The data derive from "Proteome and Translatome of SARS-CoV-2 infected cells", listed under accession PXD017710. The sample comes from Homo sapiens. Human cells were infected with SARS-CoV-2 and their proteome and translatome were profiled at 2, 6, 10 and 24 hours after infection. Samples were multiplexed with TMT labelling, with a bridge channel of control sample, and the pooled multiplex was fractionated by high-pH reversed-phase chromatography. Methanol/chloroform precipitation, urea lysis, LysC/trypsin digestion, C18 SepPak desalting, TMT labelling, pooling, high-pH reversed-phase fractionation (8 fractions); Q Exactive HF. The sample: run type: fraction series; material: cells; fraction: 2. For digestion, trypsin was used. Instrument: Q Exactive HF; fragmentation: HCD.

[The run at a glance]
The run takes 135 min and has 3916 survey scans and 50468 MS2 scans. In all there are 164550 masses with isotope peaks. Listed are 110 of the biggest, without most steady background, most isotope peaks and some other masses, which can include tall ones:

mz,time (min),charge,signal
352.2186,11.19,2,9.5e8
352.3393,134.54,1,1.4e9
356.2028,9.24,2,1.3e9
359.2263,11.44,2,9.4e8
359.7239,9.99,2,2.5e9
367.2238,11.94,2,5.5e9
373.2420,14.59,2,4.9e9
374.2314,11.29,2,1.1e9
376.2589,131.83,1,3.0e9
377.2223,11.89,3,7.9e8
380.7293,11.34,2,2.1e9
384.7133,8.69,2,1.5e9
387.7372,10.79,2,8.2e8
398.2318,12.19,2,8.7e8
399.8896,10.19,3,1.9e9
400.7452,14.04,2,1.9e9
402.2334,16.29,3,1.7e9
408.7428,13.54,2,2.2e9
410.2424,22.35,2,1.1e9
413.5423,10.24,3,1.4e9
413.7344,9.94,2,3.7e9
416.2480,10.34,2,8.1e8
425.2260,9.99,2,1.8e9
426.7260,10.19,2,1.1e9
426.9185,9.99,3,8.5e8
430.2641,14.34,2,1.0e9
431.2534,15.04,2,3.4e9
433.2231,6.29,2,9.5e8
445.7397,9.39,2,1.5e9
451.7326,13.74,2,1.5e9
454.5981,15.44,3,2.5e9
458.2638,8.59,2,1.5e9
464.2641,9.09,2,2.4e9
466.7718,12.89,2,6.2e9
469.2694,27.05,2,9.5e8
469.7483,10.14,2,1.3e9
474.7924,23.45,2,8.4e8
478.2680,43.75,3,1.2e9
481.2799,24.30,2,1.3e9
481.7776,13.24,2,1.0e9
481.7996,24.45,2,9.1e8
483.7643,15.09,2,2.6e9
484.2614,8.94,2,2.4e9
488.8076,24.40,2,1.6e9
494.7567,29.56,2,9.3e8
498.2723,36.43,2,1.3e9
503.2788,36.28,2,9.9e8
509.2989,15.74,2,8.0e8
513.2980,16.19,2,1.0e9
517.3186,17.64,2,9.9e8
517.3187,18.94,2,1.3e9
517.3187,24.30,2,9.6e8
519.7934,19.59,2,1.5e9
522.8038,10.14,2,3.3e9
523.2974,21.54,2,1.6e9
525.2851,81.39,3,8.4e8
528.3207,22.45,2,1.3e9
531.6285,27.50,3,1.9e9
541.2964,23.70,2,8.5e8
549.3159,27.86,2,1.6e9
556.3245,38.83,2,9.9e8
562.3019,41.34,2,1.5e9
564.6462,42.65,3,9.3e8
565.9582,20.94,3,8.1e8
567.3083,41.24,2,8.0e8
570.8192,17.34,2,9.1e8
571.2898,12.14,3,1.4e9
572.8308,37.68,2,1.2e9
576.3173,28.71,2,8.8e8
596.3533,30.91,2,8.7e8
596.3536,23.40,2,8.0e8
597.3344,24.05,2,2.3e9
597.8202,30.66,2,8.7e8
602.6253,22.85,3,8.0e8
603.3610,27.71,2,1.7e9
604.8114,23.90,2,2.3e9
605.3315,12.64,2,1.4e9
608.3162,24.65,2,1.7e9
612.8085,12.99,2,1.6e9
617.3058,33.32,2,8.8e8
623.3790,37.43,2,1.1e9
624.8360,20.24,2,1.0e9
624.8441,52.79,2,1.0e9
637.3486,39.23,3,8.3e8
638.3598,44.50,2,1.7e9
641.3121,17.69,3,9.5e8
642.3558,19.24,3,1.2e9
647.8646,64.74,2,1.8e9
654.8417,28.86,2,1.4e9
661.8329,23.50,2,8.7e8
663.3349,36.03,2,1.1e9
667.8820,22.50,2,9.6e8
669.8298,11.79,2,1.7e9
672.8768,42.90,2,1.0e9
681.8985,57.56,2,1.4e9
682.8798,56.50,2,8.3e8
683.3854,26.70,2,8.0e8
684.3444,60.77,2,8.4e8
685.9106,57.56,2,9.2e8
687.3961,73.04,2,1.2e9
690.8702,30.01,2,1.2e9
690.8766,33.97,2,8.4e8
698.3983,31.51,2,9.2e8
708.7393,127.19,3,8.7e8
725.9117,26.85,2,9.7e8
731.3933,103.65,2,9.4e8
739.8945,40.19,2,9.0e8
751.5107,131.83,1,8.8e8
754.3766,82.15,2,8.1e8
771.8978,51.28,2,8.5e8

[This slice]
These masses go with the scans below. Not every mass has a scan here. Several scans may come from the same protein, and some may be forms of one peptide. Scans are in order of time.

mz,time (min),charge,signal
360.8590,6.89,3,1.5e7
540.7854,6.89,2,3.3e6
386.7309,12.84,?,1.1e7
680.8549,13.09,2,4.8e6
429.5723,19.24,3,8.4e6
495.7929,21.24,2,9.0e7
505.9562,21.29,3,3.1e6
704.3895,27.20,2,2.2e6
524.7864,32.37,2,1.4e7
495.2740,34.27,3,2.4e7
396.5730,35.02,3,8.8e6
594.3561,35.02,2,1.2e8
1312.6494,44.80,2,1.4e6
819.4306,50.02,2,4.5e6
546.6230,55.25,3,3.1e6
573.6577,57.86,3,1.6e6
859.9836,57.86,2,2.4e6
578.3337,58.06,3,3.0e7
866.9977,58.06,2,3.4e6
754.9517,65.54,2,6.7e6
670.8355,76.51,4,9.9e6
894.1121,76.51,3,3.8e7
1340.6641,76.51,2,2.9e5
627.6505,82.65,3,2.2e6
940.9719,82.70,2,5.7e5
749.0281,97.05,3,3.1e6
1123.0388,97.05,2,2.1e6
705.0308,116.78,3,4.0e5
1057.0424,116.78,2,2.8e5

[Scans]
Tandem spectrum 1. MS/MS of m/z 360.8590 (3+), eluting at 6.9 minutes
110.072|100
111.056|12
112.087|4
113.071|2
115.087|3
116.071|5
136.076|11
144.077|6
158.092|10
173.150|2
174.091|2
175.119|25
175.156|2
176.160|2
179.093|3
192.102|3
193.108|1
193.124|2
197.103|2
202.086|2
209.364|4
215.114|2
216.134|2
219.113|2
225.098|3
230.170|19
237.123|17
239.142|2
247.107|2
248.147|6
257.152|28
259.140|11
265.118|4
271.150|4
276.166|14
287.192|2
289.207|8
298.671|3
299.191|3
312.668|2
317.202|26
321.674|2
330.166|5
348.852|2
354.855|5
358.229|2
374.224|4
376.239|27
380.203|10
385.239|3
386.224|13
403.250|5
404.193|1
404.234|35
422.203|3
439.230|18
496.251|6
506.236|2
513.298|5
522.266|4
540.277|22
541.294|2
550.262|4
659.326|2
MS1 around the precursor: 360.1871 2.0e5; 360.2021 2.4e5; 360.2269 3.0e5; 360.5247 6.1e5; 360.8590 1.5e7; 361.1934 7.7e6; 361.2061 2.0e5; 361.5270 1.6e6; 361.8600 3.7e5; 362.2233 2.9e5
Peak assignments:
110.072 → immonium H
404.234 → b2
376.239 → a2
317.202 → b1
175.119 → y1
540.277 → y4
230.170 → cleaved tag
439.230 → y3
237.123 → internal-TY-CO
276.166 → y2
386.224 → b2-H2O
259.140 → y2-NH3
136.076 → immonium Y
158.092 → y1-NH3
289.207 → a1
330.166 → y5-H2O++
354.855 → precursor-H2O+++
513.298 → a3
265.118 → internal-TY
271.150 → b3++
522.266 → y4-H2O
112.087 → immonium R-NH3
422.203 → y3-NH3
225.098 → internal-SH
321.674 → b4++
197.103 → internal-SH-CO
659.326 → y5-H2O
312.668 → b4-H2O++
541.294 → b3
247.107 → internal-TY-H2O
Assignment: [+229.1629]-SSHTYTR, probability 99%
Source protein: Filamin-C (FLNC, Q14315)

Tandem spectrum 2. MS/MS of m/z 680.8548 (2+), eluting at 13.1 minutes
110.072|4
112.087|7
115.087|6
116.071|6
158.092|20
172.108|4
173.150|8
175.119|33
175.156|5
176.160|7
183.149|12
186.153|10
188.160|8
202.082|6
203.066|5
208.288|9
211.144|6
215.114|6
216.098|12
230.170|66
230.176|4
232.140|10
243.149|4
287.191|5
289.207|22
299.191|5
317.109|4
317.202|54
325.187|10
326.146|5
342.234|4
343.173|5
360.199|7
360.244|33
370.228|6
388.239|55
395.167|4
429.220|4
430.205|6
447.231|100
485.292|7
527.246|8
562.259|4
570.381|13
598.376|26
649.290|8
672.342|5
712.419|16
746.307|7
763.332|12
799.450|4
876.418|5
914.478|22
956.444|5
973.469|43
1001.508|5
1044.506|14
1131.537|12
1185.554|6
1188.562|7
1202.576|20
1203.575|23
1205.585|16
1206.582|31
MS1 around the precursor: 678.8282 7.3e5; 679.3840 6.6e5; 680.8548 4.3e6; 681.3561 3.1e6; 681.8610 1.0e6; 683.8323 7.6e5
Peak assignments:
447.231 → y4
230.170 → cleaved tag
388.239 → b2
317.202 → b1
973.469 → y9
360.244 → a2
175.119 → y1
598.376 → b4
914.478 → b7
289.207 → a1
158.092 → y1-NH3
712.419 → b5
1044.506 → y10
570.381 → a4
763.332 → y7
216.098 → internal-SQ
183.149 → internal-PI-CO
325.187 → internal-PIN
232.140 → y2
527.246 → internal-PINSD
649.290 → y6
112.087 → immonium R-NH3
746.307 → y7-NH3
485.292 → b3
360.199 → y3
215.114 → y2-NH3
202.082 → internal-NS
430.205 → y4-NH3
211.144 → internal-PI
370.228 → b2-H2O
343.173 → y3-NH3
956.444 → y9-NH3
1001.508 → b8
876.418 → y8
672.342 → precursor-NH3++
203.066 → internal-SD
562.259 → y5
799.450 → b6
429.220 → y4-H2O
317.109 → internal-NSD
Assignment: [+229.1629]-SAPINSDSQGR, probability 99%
Source protein: Phosphatidylinositol 5-phosphate 4-kinase type-2 beta (PIP4K2B, P78356)

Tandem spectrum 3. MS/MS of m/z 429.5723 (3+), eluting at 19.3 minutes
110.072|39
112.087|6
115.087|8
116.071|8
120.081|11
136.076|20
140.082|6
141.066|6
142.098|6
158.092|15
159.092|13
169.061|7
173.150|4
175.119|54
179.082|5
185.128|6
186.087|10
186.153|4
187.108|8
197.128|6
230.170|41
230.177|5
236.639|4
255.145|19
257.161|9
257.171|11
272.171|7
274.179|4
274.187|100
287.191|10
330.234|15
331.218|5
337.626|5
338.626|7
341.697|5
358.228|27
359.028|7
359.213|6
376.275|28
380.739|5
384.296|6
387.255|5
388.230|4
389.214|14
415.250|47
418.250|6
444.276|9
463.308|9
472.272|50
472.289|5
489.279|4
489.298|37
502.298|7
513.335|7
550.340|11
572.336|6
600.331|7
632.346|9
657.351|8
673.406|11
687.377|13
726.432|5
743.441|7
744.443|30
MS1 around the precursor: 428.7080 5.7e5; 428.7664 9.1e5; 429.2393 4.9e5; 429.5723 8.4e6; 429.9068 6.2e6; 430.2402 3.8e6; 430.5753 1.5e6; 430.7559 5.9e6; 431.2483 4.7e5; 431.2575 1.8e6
Peak assignments:
274.187 → y2
175.119 → y1
472.272 → b4
415.250 → b3
230.170 → cleaved tag
358.228 → b2
330.234 → a2
158.092 → y1-NH3
389.214 → y3
687.377 → y6
287.191 → b1
186.087 → internal-GQ
444.276 → a4
257.161 → y2-NH3
657.351 → b6
600.331 → b5
502.298 → y4
572.336 → a5
112.087 → immonium R-NH3
387.255 → a3
Assignment: [+229.1629]-GAGGQGQLDVR, probability 99%
Source protein: Filamin-C (FLNC, Q14315)

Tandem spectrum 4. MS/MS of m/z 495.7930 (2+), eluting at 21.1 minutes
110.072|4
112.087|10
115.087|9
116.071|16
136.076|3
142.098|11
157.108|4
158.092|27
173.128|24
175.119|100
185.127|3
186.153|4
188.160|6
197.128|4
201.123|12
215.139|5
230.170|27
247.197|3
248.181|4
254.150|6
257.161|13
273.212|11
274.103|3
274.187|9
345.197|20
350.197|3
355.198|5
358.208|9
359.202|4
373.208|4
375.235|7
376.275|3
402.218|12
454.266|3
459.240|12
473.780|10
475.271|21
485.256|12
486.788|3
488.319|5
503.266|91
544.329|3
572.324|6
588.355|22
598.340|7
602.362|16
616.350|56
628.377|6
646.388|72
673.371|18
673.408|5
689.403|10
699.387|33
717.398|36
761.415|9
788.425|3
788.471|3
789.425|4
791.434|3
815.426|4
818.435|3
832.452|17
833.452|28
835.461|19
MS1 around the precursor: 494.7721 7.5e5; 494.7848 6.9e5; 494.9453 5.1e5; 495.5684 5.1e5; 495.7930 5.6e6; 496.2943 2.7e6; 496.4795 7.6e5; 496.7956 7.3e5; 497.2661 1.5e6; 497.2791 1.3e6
Peak assignments:
175.119 → y1
503.266 → b3
646.388 → y6
616.350 → b4
717.398 → b5
699.387 → b5-H2O
230.170 → cleaved tag
158.092 → y1-NH3
173.128 → internal-TV-CO
588.355 → a4
475.271 → a3
345.197 → b1
257.161 → y2-NH3
485.256 → b3-H2O
201.123 → internal-TV
402.218 → b2
112.087 → immonium R-NH3
689.403 → a5
274.187 → y2
358.208 → y3-NH3
375.235 → y3
598.340 → b4-H2O
628.377 → y6-H2O
215.139 → internal-TI
488.319 → y4
373.208 → internal-GTIT
157.108 → y1-H2O
197.128 → internal-TI-H2O
486.788 → precursor-H2O++
Assignment: [+229.1629]-DGTITVR, probability 99%
Source protein: Filamin-C (FLNC, Q14315)

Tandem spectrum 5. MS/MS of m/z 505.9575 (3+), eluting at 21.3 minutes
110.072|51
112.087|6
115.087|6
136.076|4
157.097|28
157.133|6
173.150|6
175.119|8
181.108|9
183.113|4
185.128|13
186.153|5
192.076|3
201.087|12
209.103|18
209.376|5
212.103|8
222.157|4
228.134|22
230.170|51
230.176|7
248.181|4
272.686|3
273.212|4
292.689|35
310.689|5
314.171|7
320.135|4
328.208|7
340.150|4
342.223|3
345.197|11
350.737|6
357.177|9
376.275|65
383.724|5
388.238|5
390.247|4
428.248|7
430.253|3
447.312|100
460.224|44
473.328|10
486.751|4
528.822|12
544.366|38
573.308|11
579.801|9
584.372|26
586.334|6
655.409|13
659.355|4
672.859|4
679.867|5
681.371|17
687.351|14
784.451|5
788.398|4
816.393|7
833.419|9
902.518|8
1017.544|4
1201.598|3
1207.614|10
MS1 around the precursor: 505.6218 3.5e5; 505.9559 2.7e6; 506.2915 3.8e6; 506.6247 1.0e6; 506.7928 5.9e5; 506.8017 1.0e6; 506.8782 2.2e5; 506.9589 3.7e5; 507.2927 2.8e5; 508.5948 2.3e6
Peak assignments:
447.312 → y2
376.275 → y1
230.170 → cleaved tag
460.224 → b2
544.366 → y3
687.351 → b4
528.822 → y7++
573.308 → b3
345.197 → b1
357.177 → internal-LNE
816.393 → b5
112.087 → immonium R-NH3
586.334 → y8++
350.737 → y4++
486.751 → b6++
659.355 → a4
788.398 → a5
272.686 → y3++
342.223 → y4-NH3++
Assignment: [+229.1629]-DDLNERPAK[+229.1629], probability 99%
Source protein: Transcriptional repressor NF-X1 (NFX1, Q12986)

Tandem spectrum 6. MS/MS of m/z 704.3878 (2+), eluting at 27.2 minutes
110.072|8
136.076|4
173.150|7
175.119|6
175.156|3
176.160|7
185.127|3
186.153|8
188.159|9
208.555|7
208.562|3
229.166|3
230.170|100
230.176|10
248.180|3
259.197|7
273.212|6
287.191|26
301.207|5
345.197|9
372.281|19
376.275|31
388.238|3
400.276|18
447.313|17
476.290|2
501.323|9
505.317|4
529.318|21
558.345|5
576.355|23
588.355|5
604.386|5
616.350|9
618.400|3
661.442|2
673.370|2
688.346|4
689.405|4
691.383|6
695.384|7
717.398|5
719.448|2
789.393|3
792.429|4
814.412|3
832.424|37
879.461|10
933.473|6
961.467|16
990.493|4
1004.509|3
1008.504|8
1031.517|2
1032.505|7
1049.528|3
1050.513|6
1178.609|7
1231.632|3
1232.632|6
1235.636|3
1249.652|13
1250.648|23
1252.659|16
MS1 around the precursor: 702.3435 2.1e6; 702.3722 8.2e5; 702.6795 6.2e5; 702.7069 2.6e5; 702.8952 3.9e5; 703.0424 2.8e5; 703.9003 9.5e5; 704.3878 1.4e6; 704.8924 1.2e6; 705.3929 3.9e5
Peak assignments:
230.170 → cleaved tag
832.424 → b6
376.275 → y1
287.191 → b1
576.355 → y3
529.318 → b3
372.281 → a2
400.276 → b2
447.313 → y2
961.467 → b7
879.461 → y6
501.323 → a3
616.350 → b4
1008.504 → y7
259.197 → a1
695.384 → precursor-H2O++
1032.505 → b8
691.383 → y4
933.473 → a7
558.345 → y3-H2O
717.398 → b5
588.355 → a4
990.493 → y7-H2O
689.405 → a5
792.429 → y5
1004.509 → a8
814.412 → b6-H2O
673.370 → y4-H2O
Assignment: [+229.1629]-GIESTDEAK[+229.1629], probability 99%
Source protein: Conserved oligomeric Golgi complex subunit 4 (COG4, Q9H9E3)
Probably mixed in: [+229.1629]-ASNGETLEK[+229.1629], 2+, precursor 703.90. Ions: b2 388.238, y2 505.317, y3 618.400, b5 688.346, y4 719.448, b6 789.393, b8 1031.517

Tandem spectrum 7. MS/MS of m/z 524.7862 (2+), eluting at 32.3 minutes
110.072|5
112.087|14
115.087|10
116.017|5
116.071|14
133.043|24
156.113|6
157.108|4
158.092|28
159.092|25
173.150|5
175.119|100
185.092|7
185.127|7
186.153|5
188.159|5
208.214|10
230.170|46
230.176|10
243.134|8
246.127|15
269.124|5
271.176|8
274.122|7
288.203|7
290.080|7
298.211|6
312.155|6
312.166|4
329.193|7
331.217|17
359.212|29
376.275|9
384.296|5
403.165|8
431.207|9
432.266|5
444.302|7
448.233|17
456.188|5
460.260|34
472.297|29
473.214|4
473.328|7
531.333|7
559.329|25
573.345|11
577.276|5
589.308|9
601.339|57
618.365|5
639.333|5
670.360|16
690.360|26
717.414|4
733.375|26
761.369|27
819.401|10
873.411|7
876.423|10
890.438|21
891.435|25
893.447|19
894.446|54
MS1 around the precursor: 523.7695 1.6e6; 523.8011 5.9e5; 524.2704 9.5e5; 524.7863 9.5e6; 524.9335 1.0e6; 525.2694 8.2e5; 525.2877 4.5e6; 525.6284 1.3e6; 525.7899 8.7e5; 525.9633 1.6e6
Peak assignments:
175.119 → y1
230.170 → cleaved tag
359.212 → b1
158.092 → y1-NH3
761.369 → b5
690.360 → y6
733.375 → a5
331.217 → a1
112.087 → immonium R-NH3
403.165 → internal-MVDG
271.176 → y2-NH3
288.203 → y2
157.108 → y1-H2O
Assignment: [+229.1629]-EMVDGLR, probability 98%
Source protein: MSL complex subunit 3 (MSL3, Q8N5Y2) (or a close relative)

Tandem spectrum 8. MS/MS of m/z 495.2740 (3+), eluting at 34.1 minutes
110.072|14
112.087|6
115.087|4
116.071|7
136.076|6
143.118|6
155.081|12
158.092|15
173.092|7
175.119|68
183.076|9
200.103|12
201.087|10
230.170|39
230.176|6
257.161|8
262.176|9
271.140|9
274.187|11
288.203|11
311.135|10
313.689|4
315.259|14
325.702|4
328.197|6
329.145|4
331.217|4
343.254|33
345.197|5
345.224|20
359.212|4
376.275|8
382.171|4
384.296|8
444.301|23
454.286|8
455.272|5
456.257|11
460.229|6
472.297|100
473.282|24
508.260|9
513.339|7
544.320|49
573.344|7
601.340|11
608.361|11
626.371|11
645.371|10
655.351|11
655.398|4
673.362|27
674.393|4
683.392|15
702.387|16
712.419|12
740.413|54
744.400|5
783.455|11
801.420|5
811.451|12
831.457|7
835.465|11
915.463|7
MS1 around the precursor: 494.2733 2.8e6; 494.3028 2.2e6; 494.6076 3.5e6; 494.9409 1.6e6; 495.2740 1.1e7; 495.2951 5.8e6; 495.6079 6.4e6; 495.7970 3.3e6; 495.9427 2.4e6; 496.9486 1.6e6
Peak assignments:
472.297 → b2
175.119 → y1
740.413 → b6
544.320 → y5
230.170 → cleaved tag
343.254 → b1
673.362 → y6
473.282 → y4
444.301 → a2
345.224 → y3
158.092 → y1-NH3
683.392 → b5
315.259 → a1
200.103 → internal-AQ
712.419 → a6
811.451 → b7
155.081 → internal-PG
655.351 → y6-H2O
626.371 → b4
608.361 → b4-H2O
274.187 → y2
456.257 → y4-NH3
783.455 → a7
311.135 → internal-EAQ-H2O
201.087 → internal-AE
183.076 → internal-AE-H2O
271.140 → internal-AQA
257.161 → y2-NH3
454.286 → b2-H2O
915.463 → y10
173.092 → internal-AE-CO
328.197 → y3-NH3
112.087 → immonium R-NH3
744.400 → y7
455.272 → y4-H2O
801.420 → y8
329.145 → internal-EAQ
655.398 → a5
Assignment: [+229.1629]-LEPGGGAEAQAVR, probability 99%
Source protein: Filamin-C (FLNC, Q14315)

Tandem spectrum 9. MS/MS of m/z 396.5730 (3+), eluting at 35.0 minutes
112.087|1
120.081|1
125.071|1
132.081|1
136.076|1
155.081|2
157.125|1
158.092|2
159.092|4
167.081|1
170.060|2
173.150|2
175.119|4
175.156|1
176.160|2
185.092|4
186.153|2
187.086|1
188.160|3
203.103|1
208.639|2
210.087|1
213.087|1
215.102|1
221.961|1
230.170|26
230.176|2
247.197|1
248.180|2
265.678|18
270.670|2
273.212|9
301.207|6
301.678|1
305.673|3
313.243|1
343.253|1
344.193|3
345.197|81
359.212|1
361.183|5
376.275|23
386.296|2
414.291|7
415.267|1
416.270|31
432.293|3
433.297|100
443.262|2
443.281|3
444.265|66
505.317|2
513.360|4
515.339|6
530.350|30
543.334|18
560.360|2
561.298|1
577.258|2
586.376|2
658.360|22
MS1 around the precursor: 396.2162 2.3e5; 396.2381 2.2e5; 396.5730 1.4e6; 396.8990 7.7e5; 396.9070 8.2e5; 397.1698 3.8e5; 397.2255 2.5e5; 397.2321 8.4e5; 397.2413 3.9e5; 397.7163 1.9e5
Peak assignments:
433.297 → y2
345.197 → b1
444.265 → b2
416.270 → a2
530.350 → y3
230.170 → cleaved tag
376.275 → y1
658.360 → b4
265.678 → y3++
543.334 → b3
515.339 → a3
185.092 → internal-DP-CO
208.639 → y2-NH3++
155.081 → internal-PG
215.102 → internal-VD
213.087 → internal-DP
Assignment: [+229.1629]-DVVDPGK[+229.1629], probability 99%
Source protein: Filamin-C (FLNC, Q14315)

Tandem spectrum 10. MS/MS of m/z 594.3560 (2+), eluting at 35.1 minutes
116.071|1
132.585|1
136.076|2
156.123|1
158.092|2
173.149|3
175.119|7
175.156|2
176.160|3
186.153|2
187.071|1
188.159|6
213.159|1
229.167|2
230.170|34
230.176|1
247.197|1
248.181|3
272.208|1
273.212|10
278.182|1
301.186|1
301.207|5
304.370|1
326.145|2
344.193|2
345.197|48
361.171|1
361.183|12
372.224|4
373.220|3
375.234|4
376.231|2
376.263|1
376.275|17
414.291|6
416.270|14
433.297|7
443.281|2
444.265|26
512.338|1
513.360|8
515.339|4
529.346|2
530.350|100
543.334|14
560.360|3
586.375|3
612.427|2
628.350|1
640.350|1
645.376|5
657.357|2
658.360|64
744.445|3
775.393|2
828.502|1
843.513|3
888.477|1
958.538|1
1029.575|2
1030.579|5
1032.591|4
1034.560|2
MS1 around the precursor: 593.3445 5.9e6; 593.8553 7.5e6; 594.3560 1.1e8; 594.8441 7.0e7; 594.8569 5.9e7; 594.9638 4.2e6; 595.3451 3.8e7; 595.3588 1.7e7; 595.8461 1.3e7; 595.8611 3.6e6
Same neutral mass as scan 9, in a different charge state and at about the same time. Shared peaks include scan 9's b1, b2, b3, b4, y1, y2 and y3.
Peak assignments:
530.350 → y3
658.360 → b4
345.197 → b1
230.170 → cleaved tag
444.265 → b2
376.275 → y1
416.270 → a2
543.334 → b3
433.297 → y2
645.376 → y4
515.339 → a3
744.445 → y5
843.513 → y6
640.350 → b4-H2O
628.350 → y4-NH3
512.338 → y3-H2O
Assignment: [+229.1629]-DVVDPGK[+229.1629], probability 99%
Source protein: Filamin-C (FLNC, Q14315)
Probably mixed in: [+229.1629]-AIVVTDGER, 2+, precursor 594.84. Ions: y1 175.119, y3 361.183, b2 414.291, b3 513.360, b4 612.427, y7 775.393, b6 828.502, y8 888.477

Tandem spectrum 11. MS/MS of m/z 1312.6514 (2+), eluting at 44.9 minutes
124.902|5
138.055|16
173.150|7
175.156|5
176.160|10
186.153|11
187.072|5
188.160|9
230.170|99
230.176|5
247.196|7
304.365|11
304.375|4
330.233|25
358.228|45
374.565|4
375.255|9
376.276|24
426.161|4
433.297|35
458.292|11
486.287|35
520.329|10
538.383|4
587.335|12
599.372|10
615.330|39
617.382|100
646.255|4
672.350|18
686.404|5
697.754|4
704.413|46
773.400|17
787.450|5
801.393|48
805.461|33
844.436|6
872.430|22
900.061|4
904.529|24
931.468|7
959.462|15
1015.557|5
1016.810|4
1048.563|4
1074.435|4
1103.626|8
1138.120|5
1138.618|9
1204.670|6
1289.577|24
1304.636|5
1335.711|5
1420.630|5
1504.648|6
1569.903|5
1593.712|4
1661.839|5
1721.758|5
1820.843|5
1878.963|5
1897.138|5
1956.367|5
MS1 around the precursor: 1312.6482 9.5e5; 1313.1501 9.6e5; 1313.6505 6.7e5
Peak assignments:
617.382 → y4
230.170 → cleaved tag
801.393 → b5
704.413 → y5
358.228 → b1
615.330 → b3
486.287 → b2
433.297 → y2
805.461 → y6
330.233 → a1
1289.577 → b10
376.276 → y1
904.529 → y7
872.430 → b6
672.350 → b4
773.400 → a5
959.462 → b7
587.335 → a3
458.292 → a2
520.329 → y3
599.372 → y4-H2O
1103.626 → y9
931.468 → a7
844.436 → a6
1504.648 → b12-NH3
1204.670 → y10
686.404 → y5-H2O
1420.630 → b11
787.450 → y6-H2O
1015.557 → y8-NH3
1335.711 → y11
187.072 → internal-EG
Assignment: [+229.1629]-QQEGEASSQDMTAQVTSPSGK[+229.1629], probability 99%
Source protein: Filamin-C (FLNC, Q14315)

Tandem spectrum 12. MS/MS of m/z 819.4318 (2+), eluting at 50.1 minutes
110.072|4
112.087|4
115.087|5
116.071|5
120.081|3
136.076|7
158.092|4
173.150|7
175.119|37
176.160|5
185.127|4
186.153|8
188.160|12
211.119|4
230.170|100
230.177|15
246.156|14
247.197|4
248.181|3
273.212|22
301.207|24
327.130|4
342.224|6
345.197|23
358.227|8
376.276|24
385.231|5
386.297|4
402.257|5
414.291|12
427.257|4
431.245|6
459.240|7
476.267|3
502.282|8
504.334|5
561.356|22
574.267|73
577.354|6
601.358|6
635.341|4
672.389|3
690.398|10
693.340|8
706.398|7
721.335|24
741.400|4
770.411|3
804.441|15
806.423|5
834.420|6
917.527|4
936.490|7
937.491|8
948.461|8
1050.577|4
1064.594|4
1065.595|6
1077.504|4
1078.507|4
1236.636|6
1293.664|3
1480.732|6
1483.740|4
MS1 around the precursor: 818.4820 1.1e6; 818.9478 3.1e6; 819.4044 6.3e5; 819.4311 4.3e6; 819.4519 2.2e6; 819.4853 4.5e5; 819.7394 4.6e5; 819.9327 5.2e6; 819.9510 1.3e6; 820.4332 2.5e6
Peak assignments:
230.170 → cleaved tag
574.267 → b3
376.276 → y1
721.335 → b4
345.197 → b1
561.356 → y3
804.441 → y5
690.398 → y4
693.340 → a4
948.461 → b6
459.240 → b2
431.245 → a2
834.420 → b5
806.423 → a5
504.334 → y2
1078.507 → b7 iso1
917.527 → y6
1064.594 → y7
1077.504 → b7
120.081 → immonium F
672.389 → y4-H2O
1293.664 → y9
Assignment: [+229.1629]-DNDFLNEGQK[+229.1629], probability 60% / [+229.1629]-DNDFINEGQK[+229.1629], probability 35%
Source protein: Phosphatidylinositol 5-phosphate 4-kinase type-2 beta (PIP4K2B, P78356) (or a close relative)

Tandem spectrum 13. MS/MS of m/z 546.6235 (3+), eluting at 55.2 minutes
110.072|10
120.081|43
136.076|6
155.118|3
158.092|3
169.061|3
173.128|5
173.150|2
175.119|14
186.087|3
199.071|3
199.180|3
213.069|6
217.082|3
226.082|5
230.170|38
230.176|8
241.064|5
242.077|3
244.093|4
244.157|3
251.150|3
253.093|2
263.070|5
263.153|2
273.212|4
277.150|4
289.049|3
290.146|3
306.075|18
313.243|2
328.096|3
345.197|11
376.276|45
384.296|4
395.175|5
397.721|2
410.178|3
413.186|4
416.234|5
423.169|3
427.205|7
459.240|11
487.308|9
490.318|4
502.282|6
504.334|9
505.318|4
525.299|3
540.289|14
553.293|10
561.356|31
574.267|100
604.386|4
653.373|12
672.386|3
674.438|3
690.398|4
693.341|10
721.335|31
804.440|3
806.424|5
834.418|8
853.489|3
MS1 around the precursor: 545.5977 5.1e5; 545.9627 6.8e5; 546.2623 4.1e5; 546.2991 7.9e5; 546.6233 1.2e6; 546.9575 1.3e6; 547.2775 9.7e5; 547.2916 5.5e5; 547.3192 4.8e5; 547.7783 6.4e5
Peak assignments:
574.267 → b3
376.276 → y1
120.081 → immonium F
230.170 → cleaved tag
561.356 → y3
721.335 → b4
459.240 → b2
345.197 → b1
693.341 → a4
504.334 → y2
487.308 → y2-NH3
834.418 → b5
226.082 → internal-NE-H2O
806.424 → a5
690.398 → y4
244.093 → internal-NE
804.440 → y5
672.386 → y4-H2O
186.087 → internal-GQ
244.157 → y2-NH3++
158.092 → internal-GQ-CO
Assignment: [+229.1629]-DNDFLNEGQK[+229.1629], probability 60% / [+229.1629]-DNDFINEGQK[+229.1629], probability 35%
Source protein: Phosphatidylinositol 5-phosphate 4-kinase type-2 beta (PIP4K2B, P78356) (or a close relative)

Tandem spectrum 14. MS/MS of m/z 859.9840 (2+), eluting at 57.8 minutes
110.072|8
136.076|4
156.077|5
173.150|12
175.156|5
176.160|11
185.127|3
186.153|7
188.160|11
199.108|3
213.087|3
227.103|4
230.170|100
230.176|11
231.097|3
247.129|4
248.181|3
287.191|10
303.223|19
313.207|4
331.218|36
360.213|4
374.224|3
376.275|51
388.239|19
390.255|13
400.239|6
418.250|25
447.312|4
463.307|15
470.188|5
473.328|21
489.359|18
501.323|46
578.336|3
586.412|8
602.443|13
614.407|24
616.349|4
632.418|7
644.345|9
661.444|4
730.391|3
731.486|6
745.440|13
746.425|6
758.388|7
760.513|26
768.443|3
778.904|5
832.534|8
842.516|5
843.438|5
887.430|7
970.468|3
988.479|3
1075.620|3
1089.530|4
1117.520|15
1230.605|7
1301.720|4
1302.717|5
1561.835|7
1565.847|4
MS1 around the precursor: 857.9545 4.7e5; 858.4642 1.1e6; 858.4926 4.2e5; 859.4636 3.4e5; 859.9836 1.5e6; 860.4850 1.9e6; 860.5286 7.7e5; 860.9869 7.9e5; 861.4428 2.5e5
Peak assignments:
230.170 → cleaved tag
376.275 → y1
331.218 → b1
418.250 → b2
303.223 → a1
489.359 → y2
1117.520 → b8
390.255 → a2
602.443 → y3
644.345 → b4
832.534 → y5
887.430 → b6
1230.605 → b9
758.388 → b5
400.239 → b2-H2O
731.486 → y4
1302.717 → y9 iso1
470.188 → internal-PENE
1089.530 → a8
1301.720 → y9
616.349 → a4
730.391 → a5
1075.620 → y7
970.468 → b7-H2O
988.479 → b7
Assignment: [+229.1629]-TSPENETELIK[+229.1629], probability 99%
Source protein: Phospholipid-transporting ATPase IF (ATP11B, Q9Y2G3)

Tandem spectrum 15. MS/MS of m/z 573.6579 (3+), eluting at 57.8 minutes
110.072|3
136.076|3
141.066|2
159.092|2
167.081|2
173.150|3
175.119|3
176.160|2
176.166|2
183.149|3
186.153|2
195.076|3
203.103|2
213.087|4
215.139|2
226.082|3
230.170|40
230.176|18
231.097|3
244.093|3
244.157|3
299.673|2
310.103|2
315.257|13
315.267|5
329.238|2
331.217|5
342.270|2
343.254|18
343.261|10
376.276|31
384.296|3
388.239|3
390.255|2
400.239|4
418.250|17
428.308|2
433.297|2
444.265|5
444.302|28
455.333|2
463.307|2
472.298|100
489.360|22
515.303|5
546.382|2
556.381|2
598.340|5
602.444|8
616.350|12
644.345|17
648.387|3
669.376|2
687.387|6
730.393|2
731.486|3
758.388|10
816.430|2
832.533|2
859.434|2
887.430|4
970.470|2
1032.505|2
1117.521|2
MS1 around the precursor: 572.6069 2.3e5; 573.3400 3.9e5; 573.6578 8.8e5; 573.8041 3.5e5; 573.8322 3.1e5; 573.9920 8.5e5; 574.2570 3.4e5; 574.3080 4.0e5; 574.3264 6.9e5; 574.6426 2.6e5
The same neutral mass as scan 14, at another charge and at about the same time. The peaks in common include scan 14's b5, b6, b8, y1, y2, y3, y4 and y5.
Peak assignments:
230.170 → cleaved tag
376.276 → y1
489.360 → y2
644.345 → b4
418.250 → b2
616.350 → a4
758.388 → b5
602.444 → y3
515.303 → b3
331.217 → b1
887.430 → b6
400.239 → b2-H2O
731.486 → y4
390.255 → a2
1117.521 → b8
970.470 → b7-H2O
730.393 → a5
859.434 → a6
832.533 → y5
Assignment: [+229.1629]-TSPENETELIK[+229.1629], probability 99%
Source protein: Phospholipid-transporting ATPase IF (ATP11B, Q9Y2G3)

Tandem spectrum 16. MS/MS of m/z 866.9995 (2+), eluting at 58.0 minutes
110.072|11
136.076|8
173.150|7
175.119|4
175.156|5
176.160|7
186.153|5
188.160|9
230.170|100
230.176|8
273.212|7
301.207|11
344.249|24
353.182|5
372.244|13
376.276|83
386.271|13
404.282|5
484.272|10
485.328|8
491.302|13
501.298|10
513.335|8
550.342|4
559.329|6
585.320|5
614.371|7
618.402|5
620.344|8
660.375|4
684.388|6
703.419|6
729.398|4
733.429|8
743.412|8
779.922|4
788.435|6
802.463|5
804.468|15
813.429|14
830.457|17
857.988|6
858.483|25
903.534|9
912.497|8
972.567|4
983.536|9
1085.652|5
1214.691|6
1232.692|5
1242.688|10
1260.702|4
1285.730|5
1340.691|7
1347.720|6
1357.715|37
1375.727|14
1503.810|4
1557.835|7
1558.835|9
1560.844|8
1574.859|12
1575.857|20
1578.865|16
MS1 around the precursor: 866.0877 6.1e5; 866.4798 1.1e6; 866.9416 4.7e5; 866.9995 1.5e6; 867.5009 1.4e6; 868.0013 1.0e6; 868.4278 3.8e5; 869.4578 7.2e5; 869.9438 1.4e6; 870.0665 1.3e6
Peak assignments:
230.170 → cleaved tag
376.276 → y1
1357.715 → b10
858.483 → precursor-NH3++
830.457 → b5
804.468 → y5
813.429 → b5-NH3
491.302 → y2
386.271 → b1
1242.688 → b9
484.272 → b2-NH3
501.298 → b2
983.536 → b7-NH3
903.534 → y6
620.344 → y3
912.497 → b6-NH3
733.429 → y4
1340.691 → b10-NH3
684.388 → b4-NH3
1214.691 → y9-H2O
857.988 → precursor-H2O++
1347.720 → y10
585.320 → b3-NH3
802.463 → a5
1232.692 → y9
Assignment: [+229.1629]-RDTVEVALEDK[+229.1629], probability 99%
Source protein: Filamin-C (FLNC, Q14315)

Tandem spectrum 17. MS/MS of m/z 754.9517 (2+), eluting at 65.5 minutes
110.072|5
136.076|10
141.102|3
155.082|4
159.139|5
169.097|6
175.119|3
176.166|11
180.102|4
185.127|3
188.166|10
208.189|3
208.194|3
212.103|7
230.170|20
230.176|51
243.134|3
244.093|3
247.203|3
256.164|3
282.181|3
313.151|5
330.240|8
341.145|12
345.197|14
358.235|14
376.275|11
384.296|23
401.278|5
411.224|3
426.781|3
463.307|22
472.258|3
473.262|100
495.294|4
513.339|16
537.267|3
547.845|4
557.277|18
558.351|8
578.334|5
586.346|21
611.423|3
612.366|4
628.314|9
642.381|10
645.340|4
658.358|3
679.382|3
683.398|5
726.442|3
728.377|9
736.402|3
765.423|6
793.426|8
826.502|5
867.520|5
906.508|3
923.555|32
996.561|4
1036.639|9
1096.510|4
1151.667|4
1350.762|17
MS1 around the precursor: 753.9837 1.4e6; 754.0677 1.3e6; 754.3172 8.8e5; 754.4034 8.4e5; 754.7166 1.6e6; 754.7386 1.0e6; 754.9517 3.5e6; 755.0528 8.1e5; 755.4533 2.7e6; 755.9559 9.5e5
Peak assignments: nothing assigned
Assignment: unassigned

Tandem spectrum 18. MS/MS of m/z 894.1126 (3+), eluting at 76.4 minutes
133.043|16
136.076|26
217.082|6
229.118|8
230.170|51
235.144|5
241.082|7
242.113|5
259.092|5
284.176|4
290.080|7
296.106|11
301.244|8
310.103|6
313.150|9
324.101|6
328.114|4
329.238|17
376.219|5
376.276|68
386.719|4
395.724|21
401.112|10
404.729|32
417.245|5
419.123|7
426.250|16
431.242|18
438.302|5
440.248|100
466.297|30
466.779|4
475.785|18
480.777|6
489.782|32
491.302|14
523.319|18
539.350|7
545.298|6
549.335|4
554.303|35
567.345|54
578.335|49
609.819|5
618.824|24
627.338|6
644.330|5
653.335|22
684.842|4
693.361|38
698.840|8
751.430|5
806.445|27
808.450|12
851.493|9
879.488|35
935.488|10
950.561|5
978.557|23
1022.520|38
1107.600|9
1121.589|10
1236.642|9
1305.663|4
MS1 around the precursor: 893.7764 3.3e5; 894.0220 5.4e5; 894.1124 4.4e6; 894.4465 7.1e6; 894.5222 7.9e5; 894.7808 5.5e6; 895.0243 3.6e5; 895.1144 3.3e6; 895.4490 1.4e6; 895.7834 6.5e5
Peak assignments:
440.248 → b7++
376.276 → y1
567.345 → b3
230.170 → cleaved tag
578.335 → y3
693.361 → y4
1022.520 → y7
554.303 → b9++
879.488 → b7
489.782 → b8++
404.729 → b6++
466.297 → b2
806.445 → y5
136.076 → immonium Y
618.824 → b10++
978.557 → b8
395.724 → b6-H2O++
431.242 → b7-H2O++
329.238 → b1
133.043 → immonium C(cam)
491.302 → y2
808.450 → b6
296.106 → internal-C[+57.0215]Y-CO
935.488 → y6
1121.589 → y8
401.112 → internal-EEC[+57.0215]-H2O
313.150 → internal-PSGA
1236.642 → b10
851.493 → a7
1107.600 → b9
301.244 → a1
229.118 → internal-VE
698.840 → b11++
419.123 → internal-EEC[+57.0215]
290.080 → internal-EC[+57.0215]
539.350 → a3
241.082 → internal-EE-H2O
545.298 → b9-H2O++
217.082 → internal-SE
480.777 → b8-H2O++
324.101 → internal-C[+57.0215]Y
259.092 → internal-EE
242.113 → internal-PSG
438.302 → a2
751.430 → b5
609.819 → b10-H2O++
950.561 → a8
376.219 → b5++
284.176 → b3++
549.335 → b3-H2O
Assignment: [+229.1629]-VHTPSGAVEEC[+57.0215]YVSELDSDK[+229.1629], probability 99%
Source protein: Filamin-C (FLNC, Q14315)

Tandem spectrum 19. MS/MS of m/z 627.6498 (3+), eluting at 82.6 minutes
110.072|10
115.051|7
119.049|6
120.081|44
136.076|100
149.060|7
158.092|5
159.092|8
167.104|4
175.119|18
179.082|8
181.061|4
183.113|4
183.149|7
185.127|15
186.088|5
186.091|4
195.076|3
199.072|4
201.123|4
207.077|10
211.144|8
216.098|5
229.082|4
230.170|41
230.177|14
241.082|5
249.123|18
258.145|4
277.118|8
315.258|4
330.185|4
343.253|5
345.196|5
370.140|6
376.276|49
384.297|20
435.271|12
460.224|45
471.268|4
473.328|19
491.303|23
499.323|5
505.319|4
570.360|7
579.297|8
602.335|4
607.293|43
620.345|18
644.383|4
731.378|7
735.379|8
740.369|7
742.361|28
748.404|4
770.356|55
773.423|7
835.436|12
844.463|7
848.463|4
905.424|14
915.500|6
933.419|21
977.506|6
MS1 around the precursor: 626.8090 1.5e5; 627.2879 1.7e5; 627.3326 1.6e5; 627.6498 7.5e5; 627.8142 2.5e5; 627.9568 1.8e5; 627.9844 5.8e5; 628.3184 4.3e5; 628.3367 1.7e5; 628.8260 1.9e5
Peak assignments:
136.076 → immonium Y
770.356 → b4
376.276 → y1
460.224 → b2
120.081 → immonium F
607.293 → b3
230.170 → cleaved tag
742.361 → a4
491.303 → y2
933.419 → b5
620.345 → y3
905.424 → a5
835.436 → y5
579.297 → a3
731.378 → y4-NH3
216.098 → internal-SQ
345.196 → b1
201.123 → internal-LS
748.404 → y4
183.113 → internal-LS-H2O
602.335 → y3-H2O
Assignment: [+229.1629]-DDFYYLSQEDK[+229.1629], probability 99%
Source protein: Vezatin (VEZT, Q9HBM0)

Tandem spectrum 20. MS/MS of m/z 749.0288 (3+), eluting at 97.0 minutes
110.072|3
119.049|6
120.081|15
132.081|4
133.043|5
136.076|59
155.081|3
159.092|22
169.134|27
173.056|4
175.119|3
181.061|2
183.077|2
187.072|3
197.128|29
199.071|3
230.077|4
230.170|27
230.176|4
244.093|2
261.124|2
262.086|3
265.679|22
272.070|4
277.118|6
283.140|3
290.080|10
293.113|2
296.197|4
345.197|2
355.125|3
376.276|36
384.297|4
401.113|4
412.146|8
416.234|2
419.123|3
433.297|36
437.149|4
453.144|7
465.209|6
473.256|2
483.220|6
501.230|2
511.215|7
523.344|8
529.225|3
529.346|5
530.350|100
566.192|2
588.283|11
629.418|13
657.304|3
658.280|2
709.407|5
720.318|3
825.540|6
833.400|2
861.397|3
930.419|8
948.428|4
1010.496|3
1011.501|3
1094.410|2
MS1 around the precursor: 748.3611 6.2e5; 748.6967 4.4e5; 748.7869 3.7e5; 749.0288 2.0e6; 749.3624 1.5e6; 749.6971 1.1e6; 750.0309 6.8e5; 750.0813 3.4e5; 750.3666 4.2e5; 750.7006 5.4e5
Peak assignments:
530.350 → y3
136.076 → immonium Y
433.297 → y2
376.276 → y1
197.128 → internal-PV
169.134 → internal-PV-CO
230.170 → cleaved tag
265.679 → y3++
120.081 → immonium F
629.418 → y4
290.080 → internal-EC[+57.0215]
412.146 → b5-H2O
511.215 → b6-H2O
453.144 → internal-C[+57.0215]EY
277.118 → internal-FE
825.540 → y6
133.043 → immonium C(cam)
272.070 → internal-EC[+57.0215]-H2O
401.113 → internal-EC[+57.0215]E-H2O
296.197 → internal-PVV
437.149 → internal-FEC[+57.0215]
230.077 → internal-GDG
173.056 → internal-GD
355.125 → b4-H2O
419.123 → internal-EC[+57.0215]E
529.225 → b6
262.086 → internal-EC[+57.0215]-CO
155.081 → internal-PG
183.077 → b2-H2O
566.192 → internal-FEC[+57.0215]E
501.230 → a6
658.280 → b7-H2O
293.113 → internal-EY
261.124 → internal-YP
1094.410 → b10
244.093 → internal-AGD
Assignment: EAGDGVFEC[+57.0215]EYYPVVPGK[+229.1629], probability 90%
Source protein: Filamin-C (FLNC, Q14315)

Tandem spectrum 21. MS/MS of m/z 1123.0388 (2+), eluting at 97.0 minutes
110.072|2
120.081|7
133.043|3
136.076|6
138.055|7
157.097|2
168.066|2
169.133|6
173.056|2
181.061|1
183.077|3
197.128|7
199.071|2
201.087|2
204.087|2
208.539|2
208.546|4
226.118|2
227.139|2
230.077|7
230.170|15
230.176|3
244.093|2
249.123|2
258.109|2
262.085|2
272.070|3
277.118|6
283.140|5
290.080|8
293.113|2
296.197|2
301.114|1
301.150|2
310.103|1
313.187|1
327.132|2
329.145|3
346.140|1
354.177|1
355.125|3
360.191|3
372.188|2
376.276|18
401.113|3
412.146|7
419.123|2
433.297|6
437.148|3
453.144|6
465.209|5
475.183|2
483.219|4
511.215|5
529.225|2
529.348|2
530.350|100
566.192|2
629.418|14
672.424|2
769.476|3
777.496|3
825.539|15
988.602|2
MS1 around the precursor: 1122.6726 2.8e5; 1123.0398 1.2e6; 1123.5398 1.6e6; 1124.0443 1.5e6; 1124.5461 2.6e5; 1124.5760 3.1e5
Same neutral mass as scan 20, at another charge and at about the same time. Shared peaks include that scan's b6, y1, y2, y3, y4 and y6.
Peak assignments:
530.350 → y3
376.276 → y1
230.170 → cleaved tag
825.539 → y6
629.418 → y4
290.080 → internal-EC[+57.0215]
412.146 → b5-H2O
120.081 → immonium F
197.128 → internal-PV
230.077 → internal-GDG
277.118 → internal-FE
169.133 → internal-PV-CO
136.076 → immonium Y
433.297 → y2
453.144 → internal-C[+57.0215]EY
511.215 → b6-H2O
355.125 → b4-H2O
329.145 → internal-GDGV
272.070 → internal-EC[+57.0215]-H2O
401.113 → internal-EC[+57.0215]E-H2O
183.077 → b2-H2O
437.148 → internal-FEC[+57.0215]
360.191 → internal-YPV
133.043 → immonium C(cam)
249.123 → internal-FE-CO
173.056 → internal-GD
419.123 → internal-EC[+57.0215]E
293.113 → internal-EY
566.192 → internal-FEC[+57.0215]E
296.197 → internal-PVV
988.602 → y7
258.109 → b3
201.087 → b2
529.225 → b6
262.085 → internal-EC[+57.0215]-CO
244.093 → internal-AGD
157.097 → internal-GV
327.132 → internal-YY
301.114 → internal-AGDG
Assignment: EAGDGVFEC[+57.0215]EYYPVVPGK[+229.1629], probability 99%
Source protein: Filamin-C (FLNC, Q14315)

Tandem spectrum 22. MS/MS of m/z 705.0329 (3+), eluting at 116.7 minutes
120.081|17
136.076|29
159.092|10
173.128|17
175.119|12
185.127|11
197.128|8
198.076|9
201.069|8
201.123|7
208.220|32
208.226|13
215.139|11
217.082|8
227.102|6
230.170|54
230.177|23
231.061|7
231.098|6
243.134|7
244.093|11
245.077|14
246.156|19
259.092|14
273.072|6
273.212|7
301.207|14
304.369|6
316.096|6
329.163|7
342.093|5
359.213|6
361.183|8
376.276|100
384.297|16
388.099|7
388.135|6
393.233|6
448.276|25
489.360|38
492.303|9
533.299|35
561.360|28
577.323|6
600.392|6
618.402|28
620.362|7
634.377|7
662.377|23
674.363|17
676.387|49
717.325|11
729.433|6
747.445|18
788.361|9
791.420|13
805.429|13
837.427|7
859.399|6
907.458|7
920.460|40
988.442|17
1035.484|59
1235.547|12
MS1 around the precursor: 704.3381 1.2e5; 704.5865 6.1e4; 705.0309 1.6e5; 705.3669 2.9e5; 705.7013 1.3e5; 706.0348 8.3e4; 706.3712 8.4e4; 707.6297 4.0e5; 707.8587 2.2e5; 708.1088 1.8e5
Peak assignments:
376.276 → y1
1035.484 → b7
230.170 → cleaved tag
676.387 → b4
920.460 → b6
489.360 → y2
561.360 → b3
618.402 → y3
448.276 → b2
747.445 → y4
120.081 → immonium F
173.128 → internal-SL-CO
301.207 → b1
259.092 → internal-EE
245.077 → internal-DE
805.429 → b5
1235.547 → b9-H2O
215.139 → internal-LE-CO
217.082 → internal-DE-CO
231.061 → internal-DD
201.123 → internal-SL
273.212 → a1
243.134 → internal-LE
729.433 → y4-H2O
600.392 → y3-H2O
231.098 → internal-EE-CO
Assignment: [+229.1629]-AFLDEDDMSLEEIK[+229.1629], probability 99%
Source protein: Ankyrin repeat and LEM domain-containing protein 2 (ANKLE2, Q86XL3)

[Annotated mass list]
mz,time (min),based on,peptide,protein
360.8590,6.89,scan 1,[+229.1629]-SSHTYTR,FLNC
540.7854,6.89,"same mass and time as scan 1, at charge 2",[+229.1629]-SSHTYTR,FLNC
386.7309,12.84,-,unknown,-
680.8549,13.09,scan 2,[+229.1629]-SAPINSDSQGR,PIP4K2B
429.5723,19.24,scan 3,[+229.1629]-GAGGQGQLDVR,FLNC
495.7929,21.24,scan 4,[+229.1629]-DGTITVR,FLNC
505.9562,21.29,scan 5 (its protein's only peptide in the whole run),[+229.1629]-DDLNERPAK[+229.1629],NFX1 (rests on one peptide)
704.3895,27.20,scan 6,[+229.1629]-GIESTDEAK[+229.1629],COG4
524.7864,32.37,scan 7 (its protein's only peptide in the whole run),[+229.1629]-EMVDGLR,MSL3 (or a close relative) (rests on one peptide)
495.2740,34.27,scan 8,[+229.1629]-LEPGGGAEAQAVR,FLNC
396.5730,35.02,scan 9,[+229.1629]-DVVDPGK[+229.1629],FLNC
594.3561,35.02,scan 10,[+229.1629]-DVVDPGK[+229.1629],FLNC
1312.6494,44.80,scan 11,[+229.1629]-QQEGEASSQDMTAQVTSPSGK[+229.1629],FLNC
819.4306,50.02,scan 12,[+229.1629]-DNDFLNEGQK[+229.1629] (I or L uncertain),PIP4K2B (or a close relative)
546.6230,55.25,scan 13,[+229.1629]-DNDFLNEGQK[+229.1629] (I or L uncertain),PIP4K2B (or a close relative)
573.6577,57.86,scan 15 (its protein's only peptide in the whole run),[+229.1629]-TSPENETELIK[+229.1629],ATP11B (rests on one peptide)
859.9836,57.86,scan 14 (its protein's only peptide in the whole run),[+229.1629]-TSPENETELIK[+229.1629],ATP11B (rests on one peptide)
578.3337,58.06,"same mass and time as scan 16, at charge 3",[+229.1629]-RDTVEVALEDK[+229.1629],FLNC
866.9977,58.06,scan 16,[+229.1629]-RDTVEVALEDK[+229.1629],FLNC
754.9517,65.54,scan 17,unknown,-
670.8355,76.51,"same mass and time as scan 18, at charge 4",[+229.1629]-VHTPSGAVEEC[+57.0215]YVSELDSDK[+229.1629],FLNC
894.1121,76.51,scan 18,[+229.1629]-VHTPSGAVEEC[+57.0215]YVSELDSDK[+229.1629],FLNC
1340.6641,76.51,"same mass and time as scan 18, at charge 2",[+229.1629]-VHTPSGAVEEC[+57.0215]YVSELDSDK[+229.1629],FLNC
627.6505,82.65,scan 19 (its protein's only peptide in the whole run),[+229.1629]-DDFYYLSQEDK[+229.1629],VEZT (rests on one peptide)
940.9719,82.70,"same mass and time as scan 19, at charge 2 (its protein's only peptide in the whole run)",[+229.1629]-DDFYYLSQEDK[+229.1629],VEZT (rests on one peptide)
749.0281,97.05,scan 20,EAGDGVFEC[+57.0215]EYYPVVPGK[+229.1629],FLNC
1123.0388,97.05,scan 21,EAGDGVFEC[+57.0215]EYYPVVPGK[+229.1629],FLNC
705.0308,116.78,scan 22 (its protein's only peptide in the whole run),[+229.1629]-AFLDEDDMSLEEIK[+229.1629],ANKLE2 (rests on one peptide)
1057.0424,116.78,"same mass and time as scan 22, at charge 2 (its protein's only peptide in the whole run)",[+229.1629]-AFLDEDDMSLEEIK[+229.1629],ANKLE2 (rests on one peptide)

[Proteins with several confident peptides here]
- Scans 1, 3, 4, 8, 9, 10, 11, 16, 18, 20 and 21: 9 peptides of Filamin-C (FLNC, Q14315). These scans cover residues 421-431, 527-544, 992-1002, 1015-1027, 1439-1445, 1819-1825, 2181-2187, 2240-2260 and 2444-2463 of its 2725 residues.
- Scans 2, 12 and 13: 2 peptides of Phosphatidylinositol 5-phosphate 4-kinase type-2 beta (PIP4K2B, P78356). These scans cover residues 124-134 and 240-249 of its 416 residues. 1 of the peptides could also come from a close relative.